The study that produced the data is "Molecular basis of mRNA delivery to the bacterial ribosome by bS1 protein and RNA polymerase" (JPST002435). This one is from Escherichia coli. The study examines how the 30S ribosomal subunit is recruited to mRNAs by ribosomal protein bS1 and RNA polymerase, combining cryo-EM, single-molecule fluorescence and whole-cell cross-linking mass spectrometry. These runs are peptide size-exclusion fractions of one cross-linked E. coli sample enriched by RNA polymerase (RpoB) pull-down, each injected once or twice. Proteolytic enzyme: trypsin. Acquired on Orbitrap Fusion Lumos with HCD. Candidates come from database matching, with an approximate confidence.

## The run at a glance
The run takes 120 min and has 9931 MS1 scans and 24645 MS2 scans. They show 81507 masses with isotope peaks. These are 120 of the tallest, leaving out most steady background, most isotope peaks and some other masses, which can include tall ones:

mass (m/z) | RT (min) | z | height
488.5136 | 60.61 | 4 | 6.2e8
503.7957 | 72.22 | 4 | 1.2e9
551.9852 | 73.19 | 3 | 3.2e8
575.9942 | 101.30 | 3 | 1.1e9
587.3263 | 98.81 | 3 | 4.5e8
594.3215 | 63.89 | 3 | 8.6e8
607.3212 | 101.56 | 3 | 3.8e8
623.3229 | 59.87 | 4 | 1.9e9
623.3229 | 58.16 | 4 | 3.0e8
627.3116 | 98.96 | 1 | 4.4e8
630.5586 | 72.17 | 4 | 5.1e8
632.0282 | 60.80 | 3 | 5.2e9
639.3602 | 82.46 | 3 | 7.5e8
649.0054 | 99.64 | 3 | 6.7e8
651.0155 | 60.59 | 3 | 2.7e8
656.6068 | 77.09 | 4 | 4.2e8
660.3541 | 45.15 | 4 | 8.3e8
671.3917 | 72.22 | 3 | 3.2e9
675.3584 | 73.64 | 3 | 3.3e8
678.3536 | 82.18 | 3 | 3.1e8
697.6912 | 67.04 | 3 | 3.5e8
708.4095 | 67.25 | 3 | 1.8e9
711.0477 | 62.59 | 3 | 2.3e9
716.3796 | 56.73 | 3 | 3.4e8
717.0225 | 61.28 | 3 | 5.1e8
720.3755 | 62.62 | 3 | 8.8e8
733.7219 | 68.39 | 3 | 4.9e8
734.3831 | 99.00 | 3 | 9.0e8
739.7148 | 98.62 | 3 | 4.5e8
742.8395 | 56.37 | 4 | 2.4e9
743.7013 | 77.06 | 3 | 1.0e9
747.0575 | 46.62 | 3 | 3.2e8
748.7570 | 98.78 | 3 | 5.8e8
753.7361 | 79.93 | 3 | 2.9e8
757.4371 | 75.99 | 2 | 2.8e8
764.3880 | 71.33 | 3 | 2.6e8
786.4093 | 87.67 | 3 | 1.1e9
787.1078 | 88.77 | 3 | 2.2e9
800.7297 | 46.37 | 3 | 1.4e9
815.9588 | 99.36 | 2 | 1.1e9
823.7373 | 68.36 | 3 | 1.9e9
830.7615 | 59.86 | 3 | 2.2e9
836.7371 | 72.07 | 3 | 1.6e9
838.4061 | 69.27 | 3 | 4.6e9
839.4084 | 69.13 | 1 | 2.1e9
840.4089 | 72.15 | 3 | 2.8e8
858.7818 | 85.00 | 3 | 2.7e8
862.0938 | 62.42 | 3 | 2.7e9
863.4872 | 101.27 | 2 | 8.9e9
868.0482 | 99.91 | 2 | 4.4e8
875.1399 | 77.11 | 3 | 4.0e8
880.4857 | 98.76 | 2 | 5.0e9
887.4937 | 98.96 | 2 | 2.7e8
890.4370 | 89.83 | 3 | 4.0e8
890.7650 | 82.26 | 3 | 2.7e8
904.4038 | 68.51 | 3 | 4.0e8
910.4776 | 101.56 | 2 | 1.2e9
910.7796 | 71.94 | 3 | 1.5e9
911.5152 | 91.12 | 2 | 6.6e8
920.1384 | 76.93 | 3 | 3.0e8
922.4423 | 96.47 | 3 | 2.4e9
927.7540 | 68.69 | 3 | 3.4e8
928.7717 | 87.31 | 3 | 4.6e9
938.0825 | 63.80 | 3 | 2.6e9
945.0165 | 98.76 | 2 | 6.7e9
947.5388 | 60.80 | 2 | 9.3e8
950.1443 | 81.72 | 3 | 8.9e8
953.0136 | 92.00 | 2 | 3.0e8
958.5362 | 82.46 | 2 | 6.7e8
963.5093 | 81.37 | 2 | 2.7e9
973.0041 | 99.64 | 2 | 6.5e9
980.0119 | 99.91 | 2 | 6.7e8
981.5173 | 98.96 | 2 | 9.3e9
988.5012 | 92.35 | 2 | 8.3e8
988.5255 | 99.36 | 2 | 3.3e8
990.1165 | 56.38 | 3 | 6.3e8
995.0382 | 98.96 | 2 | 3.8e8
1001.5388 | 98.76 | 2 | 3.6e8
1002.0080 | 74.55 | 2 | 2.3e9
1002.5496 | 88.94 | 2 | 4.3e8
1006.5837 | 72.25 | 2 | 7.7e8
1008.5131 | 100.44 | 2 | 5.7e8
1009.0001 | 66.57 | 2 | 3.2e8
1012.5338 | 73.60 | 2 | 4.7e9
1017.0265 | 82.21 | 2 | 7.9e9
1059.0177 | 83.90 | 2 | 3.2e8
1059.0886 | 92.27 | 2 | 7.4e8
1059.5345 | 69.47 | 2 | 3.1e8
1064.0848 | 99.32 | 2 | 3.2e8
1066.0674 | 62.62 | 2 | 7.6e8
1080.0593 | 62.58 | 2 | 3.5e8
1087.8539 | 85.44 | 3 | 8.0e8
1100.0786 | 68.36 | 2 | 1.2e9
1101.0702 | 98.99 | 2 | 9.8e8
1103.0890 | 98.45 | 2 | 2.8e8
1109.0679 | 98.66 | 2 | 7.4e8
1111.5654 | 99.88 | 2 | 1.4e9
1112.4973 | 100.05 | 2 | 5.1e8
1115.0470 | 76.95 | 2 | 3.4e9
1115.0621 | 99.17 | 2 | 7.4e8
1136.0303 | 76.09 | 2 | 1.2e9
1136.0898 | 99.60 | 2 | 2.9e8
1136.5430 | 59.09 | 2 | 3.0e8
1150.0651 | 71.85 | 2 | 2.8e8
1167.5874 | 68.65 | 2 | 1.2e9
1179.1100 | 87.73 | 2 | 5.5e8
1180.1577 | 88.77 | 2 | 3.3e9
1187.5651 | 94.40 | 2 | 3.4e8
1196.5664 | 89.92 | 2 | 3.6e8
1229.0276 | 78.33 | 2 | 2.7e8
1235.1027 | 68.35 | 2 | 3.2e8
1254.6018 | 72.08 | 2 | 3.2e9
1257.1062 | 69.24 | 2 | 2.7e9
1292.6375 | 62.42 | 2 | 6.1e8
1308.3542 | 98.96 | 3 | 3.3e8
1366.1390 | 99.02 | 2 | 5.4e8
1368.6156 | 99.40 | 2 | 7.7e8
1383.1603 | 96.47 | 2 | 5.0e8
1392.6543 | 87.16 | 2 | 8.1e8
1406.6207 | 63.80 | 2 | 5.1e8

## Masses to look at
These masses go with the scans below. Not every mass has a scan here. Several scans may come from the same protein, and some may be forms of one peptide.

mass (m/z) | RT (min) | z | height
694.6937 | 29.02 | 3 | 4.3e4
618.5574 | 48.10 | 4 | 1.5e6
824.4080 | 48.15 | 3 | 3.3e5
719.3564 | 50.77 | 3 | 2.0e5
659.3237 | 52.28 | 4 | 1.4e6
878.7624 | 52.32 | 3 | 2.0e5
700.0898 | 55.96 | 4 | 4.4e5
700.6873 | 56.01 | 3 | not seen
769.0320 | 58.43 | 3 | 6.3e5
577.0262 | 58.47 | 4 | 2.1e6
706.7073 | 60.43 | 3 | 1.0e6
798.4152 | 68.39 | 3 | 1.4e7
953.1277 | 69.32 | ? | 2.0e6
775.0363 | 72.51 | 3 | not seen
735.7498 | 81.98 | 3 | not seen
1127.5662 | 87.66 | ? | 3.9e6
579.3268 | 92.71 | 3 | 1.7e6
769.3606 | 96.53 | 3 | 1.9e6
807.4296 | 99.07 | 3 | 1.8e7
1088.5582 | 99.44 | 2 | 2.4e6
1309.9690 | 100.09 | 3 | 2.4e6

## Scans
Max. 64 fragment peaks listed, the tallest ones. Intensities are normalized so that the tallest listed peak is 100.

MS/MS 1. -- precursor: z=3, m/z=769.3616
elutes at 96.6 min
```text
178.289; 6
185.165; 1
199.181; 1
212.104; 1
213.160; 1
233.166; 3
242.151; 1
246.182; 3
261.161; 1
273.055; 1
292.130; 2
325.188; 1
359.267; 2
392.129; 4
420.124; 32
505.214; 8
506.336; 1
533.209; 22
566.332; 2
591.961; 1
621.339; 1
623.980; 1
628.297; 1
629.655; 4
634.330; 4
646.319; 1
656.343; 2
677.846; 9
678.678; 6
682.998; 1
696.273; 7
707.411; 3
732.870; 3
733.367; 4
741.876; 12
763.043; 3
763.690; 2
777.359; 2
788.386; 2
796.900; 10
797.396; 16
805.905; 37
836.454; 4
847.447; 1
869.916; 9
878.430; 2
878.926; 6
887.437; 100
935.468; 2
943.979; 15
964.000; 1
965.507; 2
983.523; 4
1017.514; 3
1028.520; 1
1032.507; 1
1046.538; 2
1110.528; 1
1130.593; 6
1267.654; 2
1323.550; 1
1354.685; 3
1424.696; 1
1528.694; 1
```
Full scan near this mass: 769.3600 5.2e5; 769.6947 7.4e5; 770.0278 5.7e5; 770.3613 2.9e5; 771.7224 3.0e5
Marked peaks: y_2 +VK = 246.182, y_3 +L = 359.267, y_4 +F = 506.336, y_6 +NS = 707.411, y_7 +E = 836.454, y_8 +F = 983.523, y_9 +F = 1130.593, y_10 +H = 1267.654, y_10++ = 634.330, y_11 +S = 1354.685, y_11++ = 677.846, y_12++ +Q = 741.876, y_13++ +Q = 805.905, y_14++ +Y = 887.437, y_15++ +L = 943.979, y_15+++ = 629.655, y_16++ +F = 1017.514, y_16+++ = 678.678, b_2 +C(+39.99)E = 273.055, b_3 +F = 420.124, b_4 +L = 533.209, b_5 +Y = 696.273, b_10 = 1323.550, y_8-H2O = 965.507, y_12-H2O++ = 732.870, y_12-NH3++ = 733.367, y_13-H2O++ = 796.900, y_13-NH3++ = 797.396, y_14-H2O++ = 878.430, y_14-NH3++ = 878.926, y_15-NH3++ = 935.468, a_3 = 392.129, a_4 = 505.214, parent-NH3+++ = 763.690, int LV-CO = 185.165, int LV = 213.160, int FL-CO = 233.166, int FL = 261.161, int YQ = 292.130
Peptide candidates: {"C(+39.99)EFLYQQSHFFENSFLVK": 0.75}
From: Uncharacterized protein YjjI (yjjI, P37342), if the peptide is right

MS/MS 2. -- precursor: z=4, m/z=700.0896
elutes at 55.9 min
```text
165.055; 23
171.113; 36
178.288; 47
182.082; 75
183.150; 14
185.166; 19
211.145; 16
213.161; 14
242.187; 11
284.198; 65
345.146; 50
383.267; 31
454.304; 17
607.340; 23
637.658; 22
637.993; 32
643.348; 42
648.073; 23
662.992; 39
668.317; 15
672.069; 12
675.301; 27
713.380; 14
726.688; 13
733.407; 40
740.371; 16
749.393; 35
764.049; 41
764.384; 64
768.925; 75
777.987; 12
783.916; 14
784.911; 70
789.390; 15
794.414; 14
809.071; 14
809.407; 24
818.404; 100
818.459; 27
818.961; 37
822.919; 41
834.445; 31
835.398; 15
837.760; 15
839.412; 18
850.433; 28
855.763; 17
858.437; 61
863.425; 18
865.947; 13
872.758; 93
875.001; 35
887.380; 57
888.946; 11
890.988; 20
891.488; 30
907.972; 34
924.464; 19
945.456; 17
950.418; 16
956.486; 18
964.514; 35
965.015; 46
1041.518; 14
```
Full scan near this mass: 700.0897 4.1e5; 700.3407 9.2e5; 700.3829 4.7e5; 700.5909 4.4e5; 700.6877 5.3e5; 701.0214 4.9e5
Marked peaks: y_1 +Y = 182.082, y_2 +Y = 345.146, y_7 = 950.418, y_16+++ = 637.658, b_2 +LP = 211.145, b_6 = 675.301, b_8 +PD = 887.380, b_12++ = 668.317, b_15++ +LQT = 839.412, b_16++ +V = 888.946, b_17++ +A = 924.464, b_19++ +PH = 1041.518, b_20+++ +H = 740.371, b_21+++ +A = 764.049, b_22+++ +Y = 818.404, b_23+++ +Y = 872.758, a_2 = 183.150, y_16+++ 13C = 637.993, b_21+++ 13C = 764.384
Peptide candidates: {"LPYGDEPDPITHLQTVAPHHAYYY": 0.99}
From: Uncharacterized protein YjjI (yjjI, P37342)

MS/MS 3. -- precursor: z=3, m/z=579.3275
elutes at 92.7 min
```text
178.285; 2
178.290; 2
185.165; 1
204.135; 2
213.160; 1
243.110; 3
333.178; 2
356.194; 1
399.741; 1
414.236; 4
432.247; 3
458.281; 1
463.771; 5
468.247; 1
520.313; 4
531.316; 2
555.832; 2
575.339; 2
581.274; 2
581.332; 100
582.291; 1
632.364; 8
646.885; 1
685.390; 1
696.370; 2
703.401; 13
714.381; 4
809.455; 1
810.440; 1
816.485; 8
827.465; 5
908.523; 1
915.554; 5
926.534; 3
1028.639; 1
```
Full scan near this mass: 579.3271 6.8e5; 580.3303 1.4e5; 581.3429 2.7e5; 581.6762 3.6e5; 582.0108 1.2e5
Marked peaks: y_2 +GK = 204.135, y_8 = 810.440, b_2 +NQ = 243.110, b_3 +L = 356.194, b_7 = 714.381, b_8 +I = 827.465, b_9 +V = 926.534, b_7-H2O = 696.370, b_8-H2O = 809.455, b_9-H2O = 908.523
Peptide candidates: {"NQLGSTIIVLATVAEGK with a sodium ion in place of a proton (+21.982 Da) (unlocalised)": 0.40}
From: a variant or close relative of Alanine--tRNA ligase (alaS, P00957), if the peptide is right

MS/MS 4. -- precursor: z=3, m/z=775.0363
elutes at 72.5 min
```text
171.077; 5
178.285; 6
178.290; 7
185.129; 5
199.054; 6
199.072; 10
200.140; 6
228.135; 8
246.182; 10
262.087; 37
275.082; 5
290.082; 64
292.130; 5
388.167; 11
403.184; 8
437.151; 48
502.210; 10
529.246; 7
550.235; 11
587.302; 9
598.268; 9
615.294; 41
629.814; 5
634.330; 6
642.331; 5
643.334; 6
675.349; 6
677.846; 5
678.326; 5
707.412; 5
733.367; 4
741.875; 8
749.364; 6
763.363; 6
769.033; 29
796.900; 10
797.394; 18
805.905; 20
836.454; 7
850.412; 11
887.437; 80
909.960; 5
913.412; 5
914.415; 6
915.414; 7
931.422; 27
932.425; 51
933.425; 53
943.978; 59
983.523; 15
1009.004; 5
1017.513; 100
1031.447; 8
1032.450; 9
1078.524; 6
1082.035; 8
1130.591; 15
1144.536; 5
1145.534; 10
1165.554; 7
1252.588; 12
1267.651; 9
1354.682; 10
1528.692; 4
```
Marked peaks: y_2 +VK = 246.182, y_6 = 707.412, y_7 +E = 836.454, y_8 +F = 983.523, y_9 +F = 1130.591, y_10 +H = 1267.651, y_10++ = 634.330, y_11 +S = 1354.682, y_11++ = 677.846, y_12++ +Q = 741.875, y_13++ +Q = 805.905, y_14++ +Y = 887.437, y_15++ +L = 943.978, y_16++ +F = 1017.513, y_17++ +E = 1082.035, b_2 +C(+57.02)E = 290.082, b_3 +F = 437.151, b_4 +L = 550.235, y_12-NH3++ = 733.367, y_13-H2O++ = 796.900, y_13-NH3++ = 797.394, y_16-NH3++ = 1009.004, a_2 = 262.087, parent-H2O+++ = 769.033, int YQ = 292.130
Peptide candidates: {"C(+57.02)EFLYQQSHFFENSFLVK": 0.99}
From: Uncharacterized protein YjjI (yjjI, P37342)

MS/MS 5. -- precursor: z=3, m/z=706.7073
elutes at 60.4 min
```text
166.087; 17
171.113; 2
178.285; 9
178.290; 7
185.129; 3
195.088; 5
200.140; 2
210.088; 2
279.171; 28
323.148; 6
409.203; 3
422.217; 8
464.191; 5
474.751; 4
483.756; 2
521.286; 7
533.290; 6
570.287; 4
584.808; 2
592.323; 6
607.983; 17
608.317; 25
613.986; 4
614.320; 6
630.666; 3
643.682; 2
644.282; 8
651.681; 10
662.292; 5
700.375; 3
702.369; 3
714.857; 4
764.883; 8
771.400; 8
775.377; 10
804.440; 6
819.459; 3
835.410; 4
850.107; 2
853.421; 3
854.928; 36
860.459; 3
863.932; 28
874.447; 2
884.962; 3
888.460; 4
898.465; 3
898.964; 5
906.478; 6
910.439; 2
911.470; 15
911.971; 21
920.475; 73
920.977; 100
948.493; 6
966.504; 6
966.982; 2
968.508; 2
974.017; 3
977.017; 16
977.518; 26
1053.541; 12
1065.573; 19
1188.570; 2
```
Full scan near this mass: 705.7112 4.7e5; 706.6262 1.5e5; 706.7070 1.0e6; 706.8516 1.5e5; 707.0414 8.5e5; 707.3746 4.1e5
Marked peaks: y_1 +F = 166.087, y_2 +L = 279.171, y_9 = 1053.541, b_2 +GH = 195.088, b_3 +Q = 323.148, b_4 +V = 422.217, b_5 +V = 521.286, b_6 +A = 592.323, b_9 +SSS = 853.421, b_10 +L = 966.504, b_10++ = 483.756, b_11 +V = 1065.573, b_11++ = 533.290, b_15++ = 764.883, b_17++ +PT = 863.932, b_18++ +L = 920.475, b_19++ +L = 977.017, b_9-H2O = 835.410, b_10-H2O = 948.493, b_10-H2O++ = 474.751, b_17-H2O++ = 854.928, b_18-H2O++ = 911.470, b_19-NH3++ = 968.508, int VA = 171.113, int PHND = 464.191, int PHNDPT = 662.292, b_18-H2O++ 13C = 911.971, b_18++ 13C = 920.977, b_19++ 13C = 977.518
Peptide candidates: {"GHQVVASSSLVPHNDPTLLF": 0.99}
From: Alanine--tRNA ligase (alaS, P00957)

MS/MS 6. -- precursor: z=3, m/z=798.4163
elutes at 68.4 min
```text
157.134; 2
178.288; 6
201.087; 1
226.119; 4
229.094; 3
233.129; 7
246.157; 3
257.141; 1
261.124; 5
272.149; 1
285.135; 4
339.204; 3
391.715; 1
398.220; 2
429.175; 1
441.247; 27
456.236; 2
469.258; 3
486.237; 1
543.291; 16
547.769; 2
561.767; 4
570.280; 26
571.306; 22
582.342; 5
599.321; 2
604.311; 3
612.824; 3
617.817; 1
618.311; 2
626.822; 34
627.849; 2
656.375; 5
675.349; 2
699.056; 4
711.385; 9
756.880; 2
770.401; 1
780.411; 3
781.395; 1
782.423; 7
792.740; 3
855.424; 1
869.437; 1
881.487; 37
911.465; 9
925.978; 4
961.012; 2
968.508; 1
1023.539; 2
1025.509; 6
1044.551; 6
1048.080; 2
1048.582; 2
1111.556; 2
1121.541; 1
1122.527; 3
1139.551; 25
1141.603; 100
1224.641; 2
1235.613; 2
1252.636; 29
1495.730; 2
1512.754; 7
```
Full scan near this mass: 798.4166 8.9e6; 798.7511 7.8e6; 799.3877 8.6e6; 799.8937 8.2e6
Marked peaks: y_2 +AR = 246.157, y_5 +PAE = 543.291, y_5++ = 272.149, y_6 +L = 656.375, y_8 +PQ = 881.487, y_8++ = 441.247, y_9 +Y = 1044.551, y_10 +P = 1141.603, y_10++ = 571.306, y_11++ +L = 627.849, b_2 +HF = 285.135, b_3 +L = 398.220, b_4 +A = 469.258, b_5 +L = 582.342, b_6 +E = 711.385, b_7 +A = 782.423, b_7++ = 391.715, b_8 +E = 911.465, b_8++ = 456.236, b_9 +N = 1025.509, b_10 +N = 1139.551, b_10++ = 570.280, b_11 +L = 1252.636, b_11++ = 626.822, b_12++ +P = 675.349, b_13 +Y = 1512.754, b_13++ = 756.880, b_15++ +PQ = 869.437, b_16++ +L = 925.978, b_10-H2O = 1121.541, b_10-NH3 = 1122.527, b_10-NH3++ = 561.767, b_11-NH3 = 1235.613, b_11-H2O++ = 617.817, b_11-NH3++ = 618.311, b_13-NH3 = 1495.730, a_2 = 257.141, a_10 = 1111.556, a_11 = 1224.641, parent-NH3+++ = 792.740, int EA = 201.087, int PQ = 226.119, int NN = 229.094, int PY-CO = 233.129, int PY = 261.124, int PQL = 339.204, int AENN = 429.175, int PYPQ = 486.237, int PYPQL = 599.321
Peptide candidates: {"HFLALEAENNLPYPQLPAEAR": 0.99}
From: Uncharacterized protein YjjI (yjjI, P37342)

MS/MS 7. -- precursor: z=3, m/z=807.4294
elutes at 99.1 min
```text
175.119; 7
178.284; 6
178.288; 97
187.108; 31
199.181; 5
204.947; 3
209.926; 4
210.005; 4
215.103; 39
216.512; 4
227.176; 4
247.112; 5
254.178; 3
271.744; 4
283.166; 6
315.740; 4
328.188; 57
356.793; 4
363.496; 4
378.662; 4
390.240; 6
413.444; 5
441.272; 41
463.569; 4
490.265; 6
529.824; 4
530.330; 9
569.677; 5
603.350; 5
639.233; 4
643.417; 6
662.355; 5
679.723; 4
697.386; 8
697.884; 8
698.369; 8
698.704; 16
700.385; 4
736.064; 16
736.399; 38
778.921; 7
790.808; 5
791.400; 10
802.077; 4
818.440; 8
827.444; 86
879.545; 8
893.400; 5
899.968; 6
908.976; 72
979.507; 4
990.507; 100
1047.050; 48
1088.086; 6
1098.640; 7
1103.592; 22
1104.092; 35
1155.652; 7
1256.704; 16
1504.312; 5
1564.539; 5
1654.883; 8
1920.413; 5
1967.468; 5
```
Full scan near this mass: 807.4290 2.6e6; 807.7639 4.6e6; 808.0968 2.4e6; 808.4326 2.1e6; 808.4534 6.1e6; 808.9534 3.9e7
Marked peaks: y_1 +R = 175.119, y_4 +ELL = 530.330, y_5 +L = 643.417, y_7 +HV = 879.545, y_9 +FE = 1155.652, y_10 +T = 1256.704, y_11++ +H = 697.386, y_12++ +Y = 778.921, y_13++ +P = 827.444, y_14++ +Y = 908.976, y_15++ +Y = 990.507, y_16++ +L = 1047.050, y_16+++ = 698.369, y_17++ +L = 1103.592, y_17+++ = 736.064, b_2 +DV = 215.103, b_3 +L = 328.188, b_4 +L = 441.272, y_13-H2O++ = 818.440, y_14-H2O++ = 899.968, a_2 = 187.108, int LL-CO = 199.181, int LL = 227.176, int LLY = 390.240, y_11++ 13C = 697.884, y_16+++ 13C = 698.704, y_17+++ 13C = 736.399, y_17++ 13C = 1104.092
Peptide candidates: {"DVLLYYPYHTFEHVLELLR": 0.99}
From: Polyphosphate kinase (ppk, P0A7B2)

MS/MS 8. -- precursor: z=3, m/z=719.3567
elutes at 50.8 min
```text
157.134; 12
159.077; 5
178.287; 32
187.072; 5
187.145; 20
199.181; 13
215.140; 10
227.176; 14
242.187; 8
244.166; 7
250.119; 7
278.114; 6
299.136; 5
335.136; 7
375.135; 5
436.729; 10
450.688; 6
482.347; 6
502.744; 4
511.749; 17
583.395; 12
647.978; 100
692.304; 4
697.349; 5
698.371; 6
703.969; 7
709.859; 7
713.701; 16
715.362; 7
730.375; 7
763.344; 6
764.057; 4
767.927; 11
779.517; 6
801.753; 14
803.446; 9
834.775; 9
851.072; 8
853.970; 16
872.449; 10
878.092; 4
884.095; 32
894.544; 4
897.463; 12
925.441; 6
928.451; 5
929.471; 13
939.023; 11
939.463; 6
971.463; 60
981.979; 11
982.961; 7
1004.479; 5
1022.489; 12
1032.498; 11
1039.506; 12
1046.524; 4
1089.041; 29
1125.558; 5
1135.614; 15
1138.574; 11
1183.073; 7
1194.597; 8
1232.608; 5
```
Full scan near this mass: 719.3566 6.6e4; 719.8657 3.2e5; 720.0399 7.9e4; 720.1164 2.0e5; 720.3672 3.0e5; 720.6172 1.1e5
Marked peaks: y_8 = 872.449, y_8++ = 436.729, y_9 +G = 929.471, y_18++ = 971.463, y_18+++ = 647.978, b_2 +TL = 215.140, y_18-CH4SO++ = 939.463, b_19-NH3++ = 982.961, a_2 = 187.145
Peptide candidates: {"TLPDAFM(+15.99)HANIGPSDSPITR": 0.60}
From: Uncharacterized protein YjjI (yjjI, P37342), if the peptide is right

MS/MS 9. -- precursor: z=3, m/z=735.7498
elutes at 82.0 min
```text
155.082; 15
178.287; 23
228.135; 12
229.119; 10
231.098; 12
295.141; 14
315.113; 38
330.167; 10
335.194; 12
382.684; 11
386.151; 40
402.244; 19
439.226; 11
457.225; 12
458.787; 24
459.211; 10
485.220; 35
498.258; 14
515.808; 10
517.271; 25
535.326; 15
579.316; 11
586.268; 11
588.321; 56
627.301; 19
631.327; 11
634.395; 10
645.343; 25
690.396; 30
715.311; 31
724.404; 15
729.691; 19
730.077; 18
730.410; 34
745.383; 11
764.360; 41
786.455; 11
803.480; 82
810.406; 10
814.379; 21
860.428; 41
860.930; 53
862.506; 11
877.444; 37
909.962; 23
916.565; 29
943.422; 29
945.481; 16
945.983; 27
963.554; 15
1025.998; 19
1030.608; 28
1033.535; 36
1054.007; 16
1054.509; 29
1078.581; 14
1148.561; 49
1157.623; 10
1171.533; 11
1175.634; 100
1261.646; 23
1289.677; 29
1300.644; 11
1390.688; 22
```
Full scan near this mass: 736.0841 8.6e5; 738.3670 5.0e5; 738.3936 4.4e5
Marked peaks: y_4 = 535.326, y_5 +V = 634.395, y_7 +DL = 862.506, y_8 +T = 963.554, y_9 +D = 1078.581, y_10 +P = 1175.634, y_10++ = 588.321, y_11 +N = 1289.677, y_11++ = 645.343, b_6 = 690.396, b_7 +L = 803.480, b_7++ = 402.244, b_8 +I = 916.565, b_8++ = 458.787, b_9 +N = 1030.608, b_9++ = 515.808, y_10-H2O = 1157.623, y_10-H2O++ = 579.316, b_7-NH3 = 786.455, parent-NH3+++ = 730.077, int TDL = 330.167, parent-NH3+++ 13C = 730.410
Peptide candidates: {"QHITPILINPDTDLVQFLK": 0.99}
From: Polyphosphate kinase (ppk, P0A7B2)

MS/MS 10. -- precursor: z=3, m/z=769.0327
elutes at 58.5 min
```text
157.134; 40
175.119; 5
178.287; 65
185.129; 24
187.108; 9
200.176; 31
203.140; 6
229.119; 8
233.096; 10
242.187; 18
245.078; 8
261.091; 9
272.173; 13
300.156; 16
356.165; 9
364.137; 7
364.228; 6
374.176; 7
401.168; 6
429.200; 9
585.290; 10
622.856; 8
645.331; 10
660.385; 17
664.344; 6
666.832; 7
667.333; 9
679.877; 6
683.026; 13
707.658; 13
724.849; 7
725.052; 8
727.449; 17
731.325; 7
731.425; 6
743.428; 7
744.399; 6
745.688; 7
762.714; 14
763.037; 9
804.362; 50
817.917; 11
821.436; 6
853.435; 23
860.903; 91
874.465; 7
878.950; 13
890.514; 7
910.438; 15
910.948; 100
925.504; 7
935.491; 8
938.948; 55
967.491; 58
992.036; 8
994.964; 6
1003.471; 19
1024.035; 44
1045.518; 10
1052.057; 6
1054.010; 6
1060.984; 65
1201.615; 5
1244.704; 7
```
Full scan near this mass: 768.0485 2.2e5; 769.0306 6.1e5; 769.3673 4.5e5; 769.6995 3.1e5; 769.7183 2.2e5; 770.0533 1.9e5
Marked peaks: y_1 +R = 175.119, y_2 +P = 272.173, y_5 +PYK = 660.385, y_6 +A = 731.425, y_8 +GH = 925.504, y_10 +FE = 1201.615, y_11++ +M = 666.832, y_13++ +C(+57.02)D = 804.362, y_14++ +I = 860.903, y_15++ +V = 910.438, y_16++ +G = 938.948, y_17++ +E = 1003.471, y_18++ +D = 1060.984, y_18+++ = 707.658, b_2 +AL = 185.129, b_3 +D = 300.156, b_4 +E = 429.200, b_6 +GV = 585.290, y_17-NH3++ = 994.964, a_2 = 157.134, int LD = 229.119, int DE = 245.078, int DEGV = 401.168, y_11++ 13C = 667.333
Peptide candidates: {"ALDEGVIC(+57.02)DMFEGHAPYKPR": 0.99}
From: Uncharacterized protein YjjI (yjjI, P37342)
Apparently also in the isolation window: EMLLDAM(+15.99)ENPEKYPQLTIR, charge 3, m/z 769.72; its peaks: b_2 = 261.091, b_3 = 374.176, y_6 = 727.449, y_7 = 890.514, y_10 = 1244.704

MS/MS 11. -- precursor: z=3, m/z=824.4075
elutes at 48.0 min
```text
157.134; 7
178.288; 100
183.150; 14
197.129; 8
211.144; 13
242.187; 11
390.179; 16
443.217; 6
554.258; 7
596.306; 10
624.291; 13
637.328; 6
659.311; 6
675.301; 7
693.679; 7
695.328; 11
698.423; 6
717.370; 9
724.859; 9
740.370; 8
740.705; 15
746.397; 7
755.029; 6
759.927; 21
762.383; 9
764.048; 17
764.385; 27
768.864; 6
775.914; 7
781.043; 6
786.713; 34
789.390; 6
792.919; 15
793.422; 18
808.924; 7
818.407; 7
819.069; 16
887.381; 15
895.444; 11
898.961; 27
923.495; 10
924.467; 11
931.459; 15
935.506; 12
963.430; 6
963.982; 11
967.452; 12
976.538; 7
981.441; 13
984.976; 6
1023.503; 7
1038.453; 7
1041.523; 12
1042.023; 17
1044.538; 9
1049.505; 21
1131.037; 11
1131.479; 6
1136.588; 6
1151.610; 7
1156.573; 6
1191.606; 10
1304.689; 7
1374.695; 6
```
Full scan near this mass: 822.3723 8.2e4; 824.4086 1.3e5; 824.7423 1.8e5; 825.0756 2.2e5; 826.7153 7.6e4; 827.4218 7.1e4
Relative to scan 2, this peptide measures about 326.13 Da lighter. Recurring here: scan 2's b_2, b_6, b_8, b_17++ and b_19++. Moved by the same mass: scan 2's y_7 to 624.291 (y_5 here).
Marked peaks: y_3 +HAY = 390.179, y_5 +PH = 624.291, y_6 +A = 695.328, y_8 +TV = 895.444, y_9 +Q = 1023.503, y_10 +L = 1136.588, y_11++ +H = 637.328, y_12 +T = 1374.695, y_14++ +PI = 792.919, y_16++ +PD = 898.961, y_19++ +GDE = 1049.505, y_20++ +Y = 1131.037, y_21+++ +P = 786.713, b_2 +LP = 211.144, b_6 = 675.301, b_8 +PD = 887.381, b_13++ = 724.859, b_17++ = 924.467, b_19++ +PH = 1041.523, b_12-H2O++ = 659.311, b_18-H2O++ = 963.982, a_2 = 183.150, parent-H2O+++ = 818.407, int APHH = 443.217, y_14++ 13C = 793.422, b_19++ 13C = 1042.023
Peptide candidates: {"LPYGDEPDPITHLQTVAPHHAY": 0.99}
From: Uncharacterized protein YjjI (yjjI, P37342)

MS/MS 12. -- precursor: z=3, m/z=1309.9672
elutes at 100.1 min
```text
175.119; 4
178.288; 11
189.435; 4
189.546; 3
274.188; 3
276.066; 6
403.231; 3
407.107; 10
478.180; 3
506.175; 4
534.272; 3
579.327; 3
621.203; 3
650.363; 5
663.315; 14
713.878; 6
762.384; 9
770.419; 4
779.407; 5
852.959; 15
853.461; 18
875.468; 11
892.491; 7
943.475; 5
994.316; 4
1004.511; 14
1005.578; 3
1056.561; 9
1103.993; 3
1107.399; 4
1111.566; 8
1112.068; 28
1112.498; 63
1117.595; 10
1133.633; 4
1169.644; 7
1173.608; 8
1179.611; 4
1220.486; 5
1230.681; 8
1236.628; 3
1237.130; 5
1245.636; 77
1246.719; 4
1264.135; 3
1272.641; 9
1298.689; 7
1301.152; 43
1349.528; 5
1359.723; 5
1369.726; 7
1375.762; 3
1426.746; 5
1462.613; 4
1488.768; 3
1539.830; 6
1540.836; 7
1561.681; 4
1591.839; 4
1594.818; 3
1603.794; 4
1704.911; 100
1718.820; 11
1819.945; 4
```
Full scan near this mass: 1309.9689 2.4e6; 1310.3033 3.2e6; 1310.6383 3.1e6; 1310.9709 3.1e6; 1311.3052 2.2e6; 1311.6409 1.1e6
Marked peaks: nothing assigned
Peptide candidates: not identified

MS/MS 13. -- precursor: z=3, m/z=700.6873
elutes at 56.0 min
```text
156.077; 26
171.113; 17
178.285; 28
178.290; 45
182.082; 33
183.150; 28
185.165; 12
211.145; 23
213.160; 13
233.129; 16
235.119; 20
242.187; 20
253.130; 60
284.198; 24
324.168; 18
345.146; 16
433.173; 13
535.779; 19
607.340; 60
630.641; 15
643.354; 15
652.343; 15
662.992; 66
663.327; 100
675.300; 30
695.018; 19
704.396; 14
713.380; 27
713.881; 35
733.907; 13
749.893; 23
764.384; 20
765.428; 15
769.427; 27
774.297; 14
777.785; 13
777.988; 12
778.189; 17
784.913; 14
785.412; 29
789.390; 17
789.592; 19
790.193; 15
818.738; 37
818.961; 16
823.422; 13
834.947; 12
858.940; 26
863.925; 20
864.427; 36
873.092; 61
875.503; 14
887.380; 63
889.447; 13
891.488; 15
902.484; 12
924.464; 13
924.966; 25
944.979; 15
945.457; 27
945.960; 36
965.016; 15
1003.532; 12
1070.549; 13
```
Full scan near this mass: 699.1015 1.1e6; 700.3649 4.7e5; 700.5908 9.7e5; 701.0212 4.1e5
Compared with scan 11, this peptide measures about 371.16 Da lighter. Shared peaks include that scan's b_2, b_6, b_8 and b_17++. Shifted by that mass: scan 11's y_5 to 253.130 (y_2 here), y_6 to 324.168 (y_3 here), y_9 to 652.343 (y_6 here), y_10 to 765.428 (y_7 here), y_12 to 1003.532 (y_9 here).
Marked peaks: y_1 +H = 156.077, y_2 +P = 253.130, y_3 +A = 324.168, y_6 +QTV = 652.343, y_7 +L = 765.428, y_8 +H = 902.484, y_9 +T = 1003.532, y_11++ +PI = 607.340, y_13++ +PD = 713.380, y_16++ +GDE = 863.925, y_17++ +Y = 945.457, y_17+++ = 630.641, y_18+++ +P = 662.992, b_2 +LP = 211.145, b_6 = 675.300, b_8 +PD = 887.380, b_17++ = 924.464, y_2-H2O = 235.119, a_2 = 183.150, parent-NH3+++ = 695.018, int PYGD = 433.173, y_18+++ 13C = 663.327, y_13++ 13C = 713.881, y_16++ 13C = 864.427, b_17++ 13C = 924.966, y_17++ 13C = 945.960
Peptide candidates: {"LPYGDEPDPITHLQTVAPH": 0.99}
From: Uncharacterized protein YjjI (yjjI, P37342)

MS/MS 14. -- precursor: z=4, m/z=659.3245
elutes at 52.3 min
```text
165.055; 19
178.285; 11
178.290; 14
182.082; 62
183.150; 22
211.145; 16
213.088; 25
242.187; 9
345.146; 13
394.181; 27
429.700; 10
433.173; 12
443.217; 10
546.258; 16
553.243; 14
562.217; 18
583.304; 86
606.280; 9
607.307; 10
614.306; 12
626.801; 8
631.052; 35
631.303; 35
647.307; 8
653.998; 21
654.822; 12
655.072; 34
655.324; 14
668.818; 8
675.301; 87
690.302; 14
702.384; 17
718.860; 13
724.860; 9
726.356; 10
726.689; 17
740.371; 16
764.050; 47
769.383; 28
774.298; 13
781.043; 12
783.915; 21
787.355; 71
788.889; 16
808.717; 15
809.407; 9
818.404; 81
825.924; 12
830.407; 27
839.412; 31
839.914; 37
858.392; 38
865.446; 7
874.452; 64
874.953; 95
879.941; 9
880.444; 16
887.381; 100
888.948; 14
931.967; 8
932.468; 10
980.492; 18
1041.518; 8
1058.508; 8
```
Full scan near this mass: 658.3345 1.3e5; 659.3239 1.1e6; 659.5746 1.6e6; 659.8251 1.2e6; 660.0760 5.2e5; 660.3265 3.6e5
Against scan 2, the neutral mass is about 163.06 Da lighter. Shared peaks include that scan's b_15++, b_16++, b_19++, b_20+++, b_21+++, b_22+++, y_1 and y_2. Shifted by that mass, divided by the ion's charge: that scan's y_7 to 787.355 (y_6 here), y_16+++ to 583.304 (y_15+++ here).
Marked peaks: y_1 +Y = 182.082, y_2 +Y = 345.146, y_4 +HA = 553.243, y_5 +H = 690.302, y_6 +P = 787.355, y_6++ = 394.181, y_7 +A = 858.392, y_7++ = 429.700, y_9 +TV = 1058.508, y_12++ +HLQ = 718.860, y_13++ +T = 769.383, y_14++ +I = 825.924, y_15++ +P = 874.452, y_15+++ = 583.304, y_16++ +D = 931.967, y_17++ +P = 980.492, y_17+++ = 653.998, y_21+++ = 808.717, y_22++++ +P = 631.052, b_2 +LP = 211.145, b_5 +YGD = 546.258, b_6 +E = 675.301, b_8 +PD = 887.381, b_13++ = 724.860, b_14++ +Q = 788.889, b_15++ +T = 839.412, b_16++ +V = 888.948, b_19++ +APH = 1041.518, b_20+++ +H = 740.371, b_21+++ +A = 764.050, b_22+++ +Y = 818.404, y_15-H2O++ = 865.446, b_15-H2O++ = 830.407, b_16-H2O++ = 879.941, a_2 = 183.150, a_6 = 647.307, parent-H2O++++ = 654.822, parent-NH3++++ = 655.072, int PD = 213.088, int PYGD = 433.173, int APHH = 443.217, int PYGDE = 562.217, int PHHAY = 606.280, y_22++++ 13C = 631.303, parent-NH3++++ 13C = 655.324, b_15++ 13C = 839.914, y_15++ 13C = 874.953, b_16-H2O++ 13C = 880.444, y_16++ 13C = 932.468
Peptide candidates: {"LPYGDEPDPITHLQTVAPHHAYY": 0.98}
From: Uncharacterized protein YjjI (yjjI, P37342)

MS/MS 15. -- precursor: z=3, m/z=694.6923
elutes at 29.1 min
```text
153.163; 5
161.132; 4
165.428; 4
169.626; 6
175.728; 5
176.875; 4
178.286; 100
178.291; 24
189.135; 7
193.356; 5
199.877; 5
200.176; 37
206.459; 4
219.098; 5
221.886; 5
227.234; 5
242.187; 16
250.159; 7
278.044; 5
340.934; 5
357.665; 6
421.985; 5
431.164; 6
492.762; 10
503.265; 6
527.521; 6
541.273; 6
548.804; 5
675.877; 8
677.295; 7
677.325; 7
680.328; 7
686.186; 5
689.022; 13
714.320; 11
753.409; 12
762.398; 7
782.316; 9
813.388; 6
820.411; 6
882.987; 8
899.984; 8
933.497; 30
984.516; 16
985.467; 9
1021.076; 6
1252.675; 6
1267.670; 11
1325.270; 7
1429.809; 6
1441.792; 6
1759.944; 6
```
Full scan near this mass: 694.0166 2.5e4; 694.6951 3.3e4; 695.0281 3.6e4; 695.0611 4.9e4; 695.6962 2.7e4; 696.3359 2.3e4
Marked peaks: y_1 +R(+14.02) = 189.135, y_6 = 714.320, y_6++ = 357.665, y_7 +V = 813.388, y_9 +AT = 985.467, b_10 = 984.516, b_10++ = 492.762, b_15++ = 753.409, y_10-NH3++ = 541.273, b_14-H2O++ = 675.877, parent-NH3+++ = 689.022
Peptide candidates: {"RIEAVTGEGAIATVHADSDR(+14.02)": 0.20, "RIEAVTGEGAIATVHAD(+14.02)SDR": 0.10, "RIEAVTGEGAIATVHADSD(+14.02)R": 0.10}
Too few site-determining ions to place the modification firmly.
From: Alanine--tRNA ligase (alaS, P00957), if the peptide is right

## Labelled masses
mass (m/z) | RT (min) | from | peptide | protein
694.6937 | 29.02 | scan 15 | RIEAVTGEGAIATVHADSDR(+14.02) (only a guess) | alaS, if the peptide is right
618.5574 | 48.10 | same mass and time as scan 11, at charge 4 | LPYGDEPDPITHLQTVAPHHAY | yjjI
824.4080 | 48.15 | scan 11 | LPYGDEPDPITHLQTVAPHHAY | yjjI
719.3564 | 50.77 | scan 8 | TLPDAFM(+15.99)HANIGPSDSPITR (uncertain) | yjjI, if the peptide is right
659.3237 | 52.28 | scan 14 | LPYGDEPDPITHLQTVAPHHAYY | yjjI
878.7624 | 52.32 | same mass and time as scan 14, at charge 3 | LPYGDEPDPITHLQTVAPHHAYY | yjjI
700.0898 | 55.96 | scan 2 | LPYGDEPDPITHLQTVAPHHAYYY | yjjI
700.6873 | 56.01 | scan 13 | LPYGDEPDPITHLQTVAPH | yjjI
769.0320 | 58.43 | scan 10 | ALDEGVIC(+57.02)DMFEGHAPYKPR | yjjI
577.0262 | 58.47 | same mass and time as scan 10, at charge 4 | ALDEGVIC(+57.02)DMFEGHAPYKPR | yjjI
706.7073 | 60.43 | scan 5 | GHQVVASSSLVPHNDPTLLF | alaS
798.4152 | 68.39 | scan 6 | HFLALEAENNLPYPQLPAEAR | yjjI
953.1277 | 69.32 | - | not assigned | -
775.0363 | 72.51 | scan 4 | C(+57.02)EFLYQQSHFFENSFLVK | yjjI
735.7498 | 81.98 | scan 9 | QHITPILINPDTDLVQFLK | ppk
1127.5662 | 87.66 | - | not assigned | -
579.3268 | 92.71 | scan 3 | NQLGSTIIVLATVAEGK, carrying a sodium ion in place of a proton (+21.982 Da) at an undetermined site (only a guess) | a variant or close relative of alaS, if the peptide is right
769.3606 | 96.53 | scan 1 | C(+39.99)EFLYQQSHFFENSFLVK (uncertain) | yjjI, if the peptide is right
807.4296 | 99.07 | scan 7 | DVLLYYPYHTFEHVLELLR | ppk
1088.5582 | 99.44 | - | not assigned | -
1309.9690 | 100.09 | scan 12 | not assigned | -

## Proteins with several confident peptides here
- Scans 2, 4, 6, 10, 11, 13 and 14: 7 peptides of Uncharacterized protein YjjI (yjjI, P37342). These scans cover residues 29-49, 51-70, 287-304 and 393-416 of its 516 residues. Scans 1 and 8 may belong here too.
- Scans 7 and 9: 2 peptides of Polyphosphate kinase (ppk, P0A7B2). These scans cover residues 133-151 and 340-358 of its 688 residues.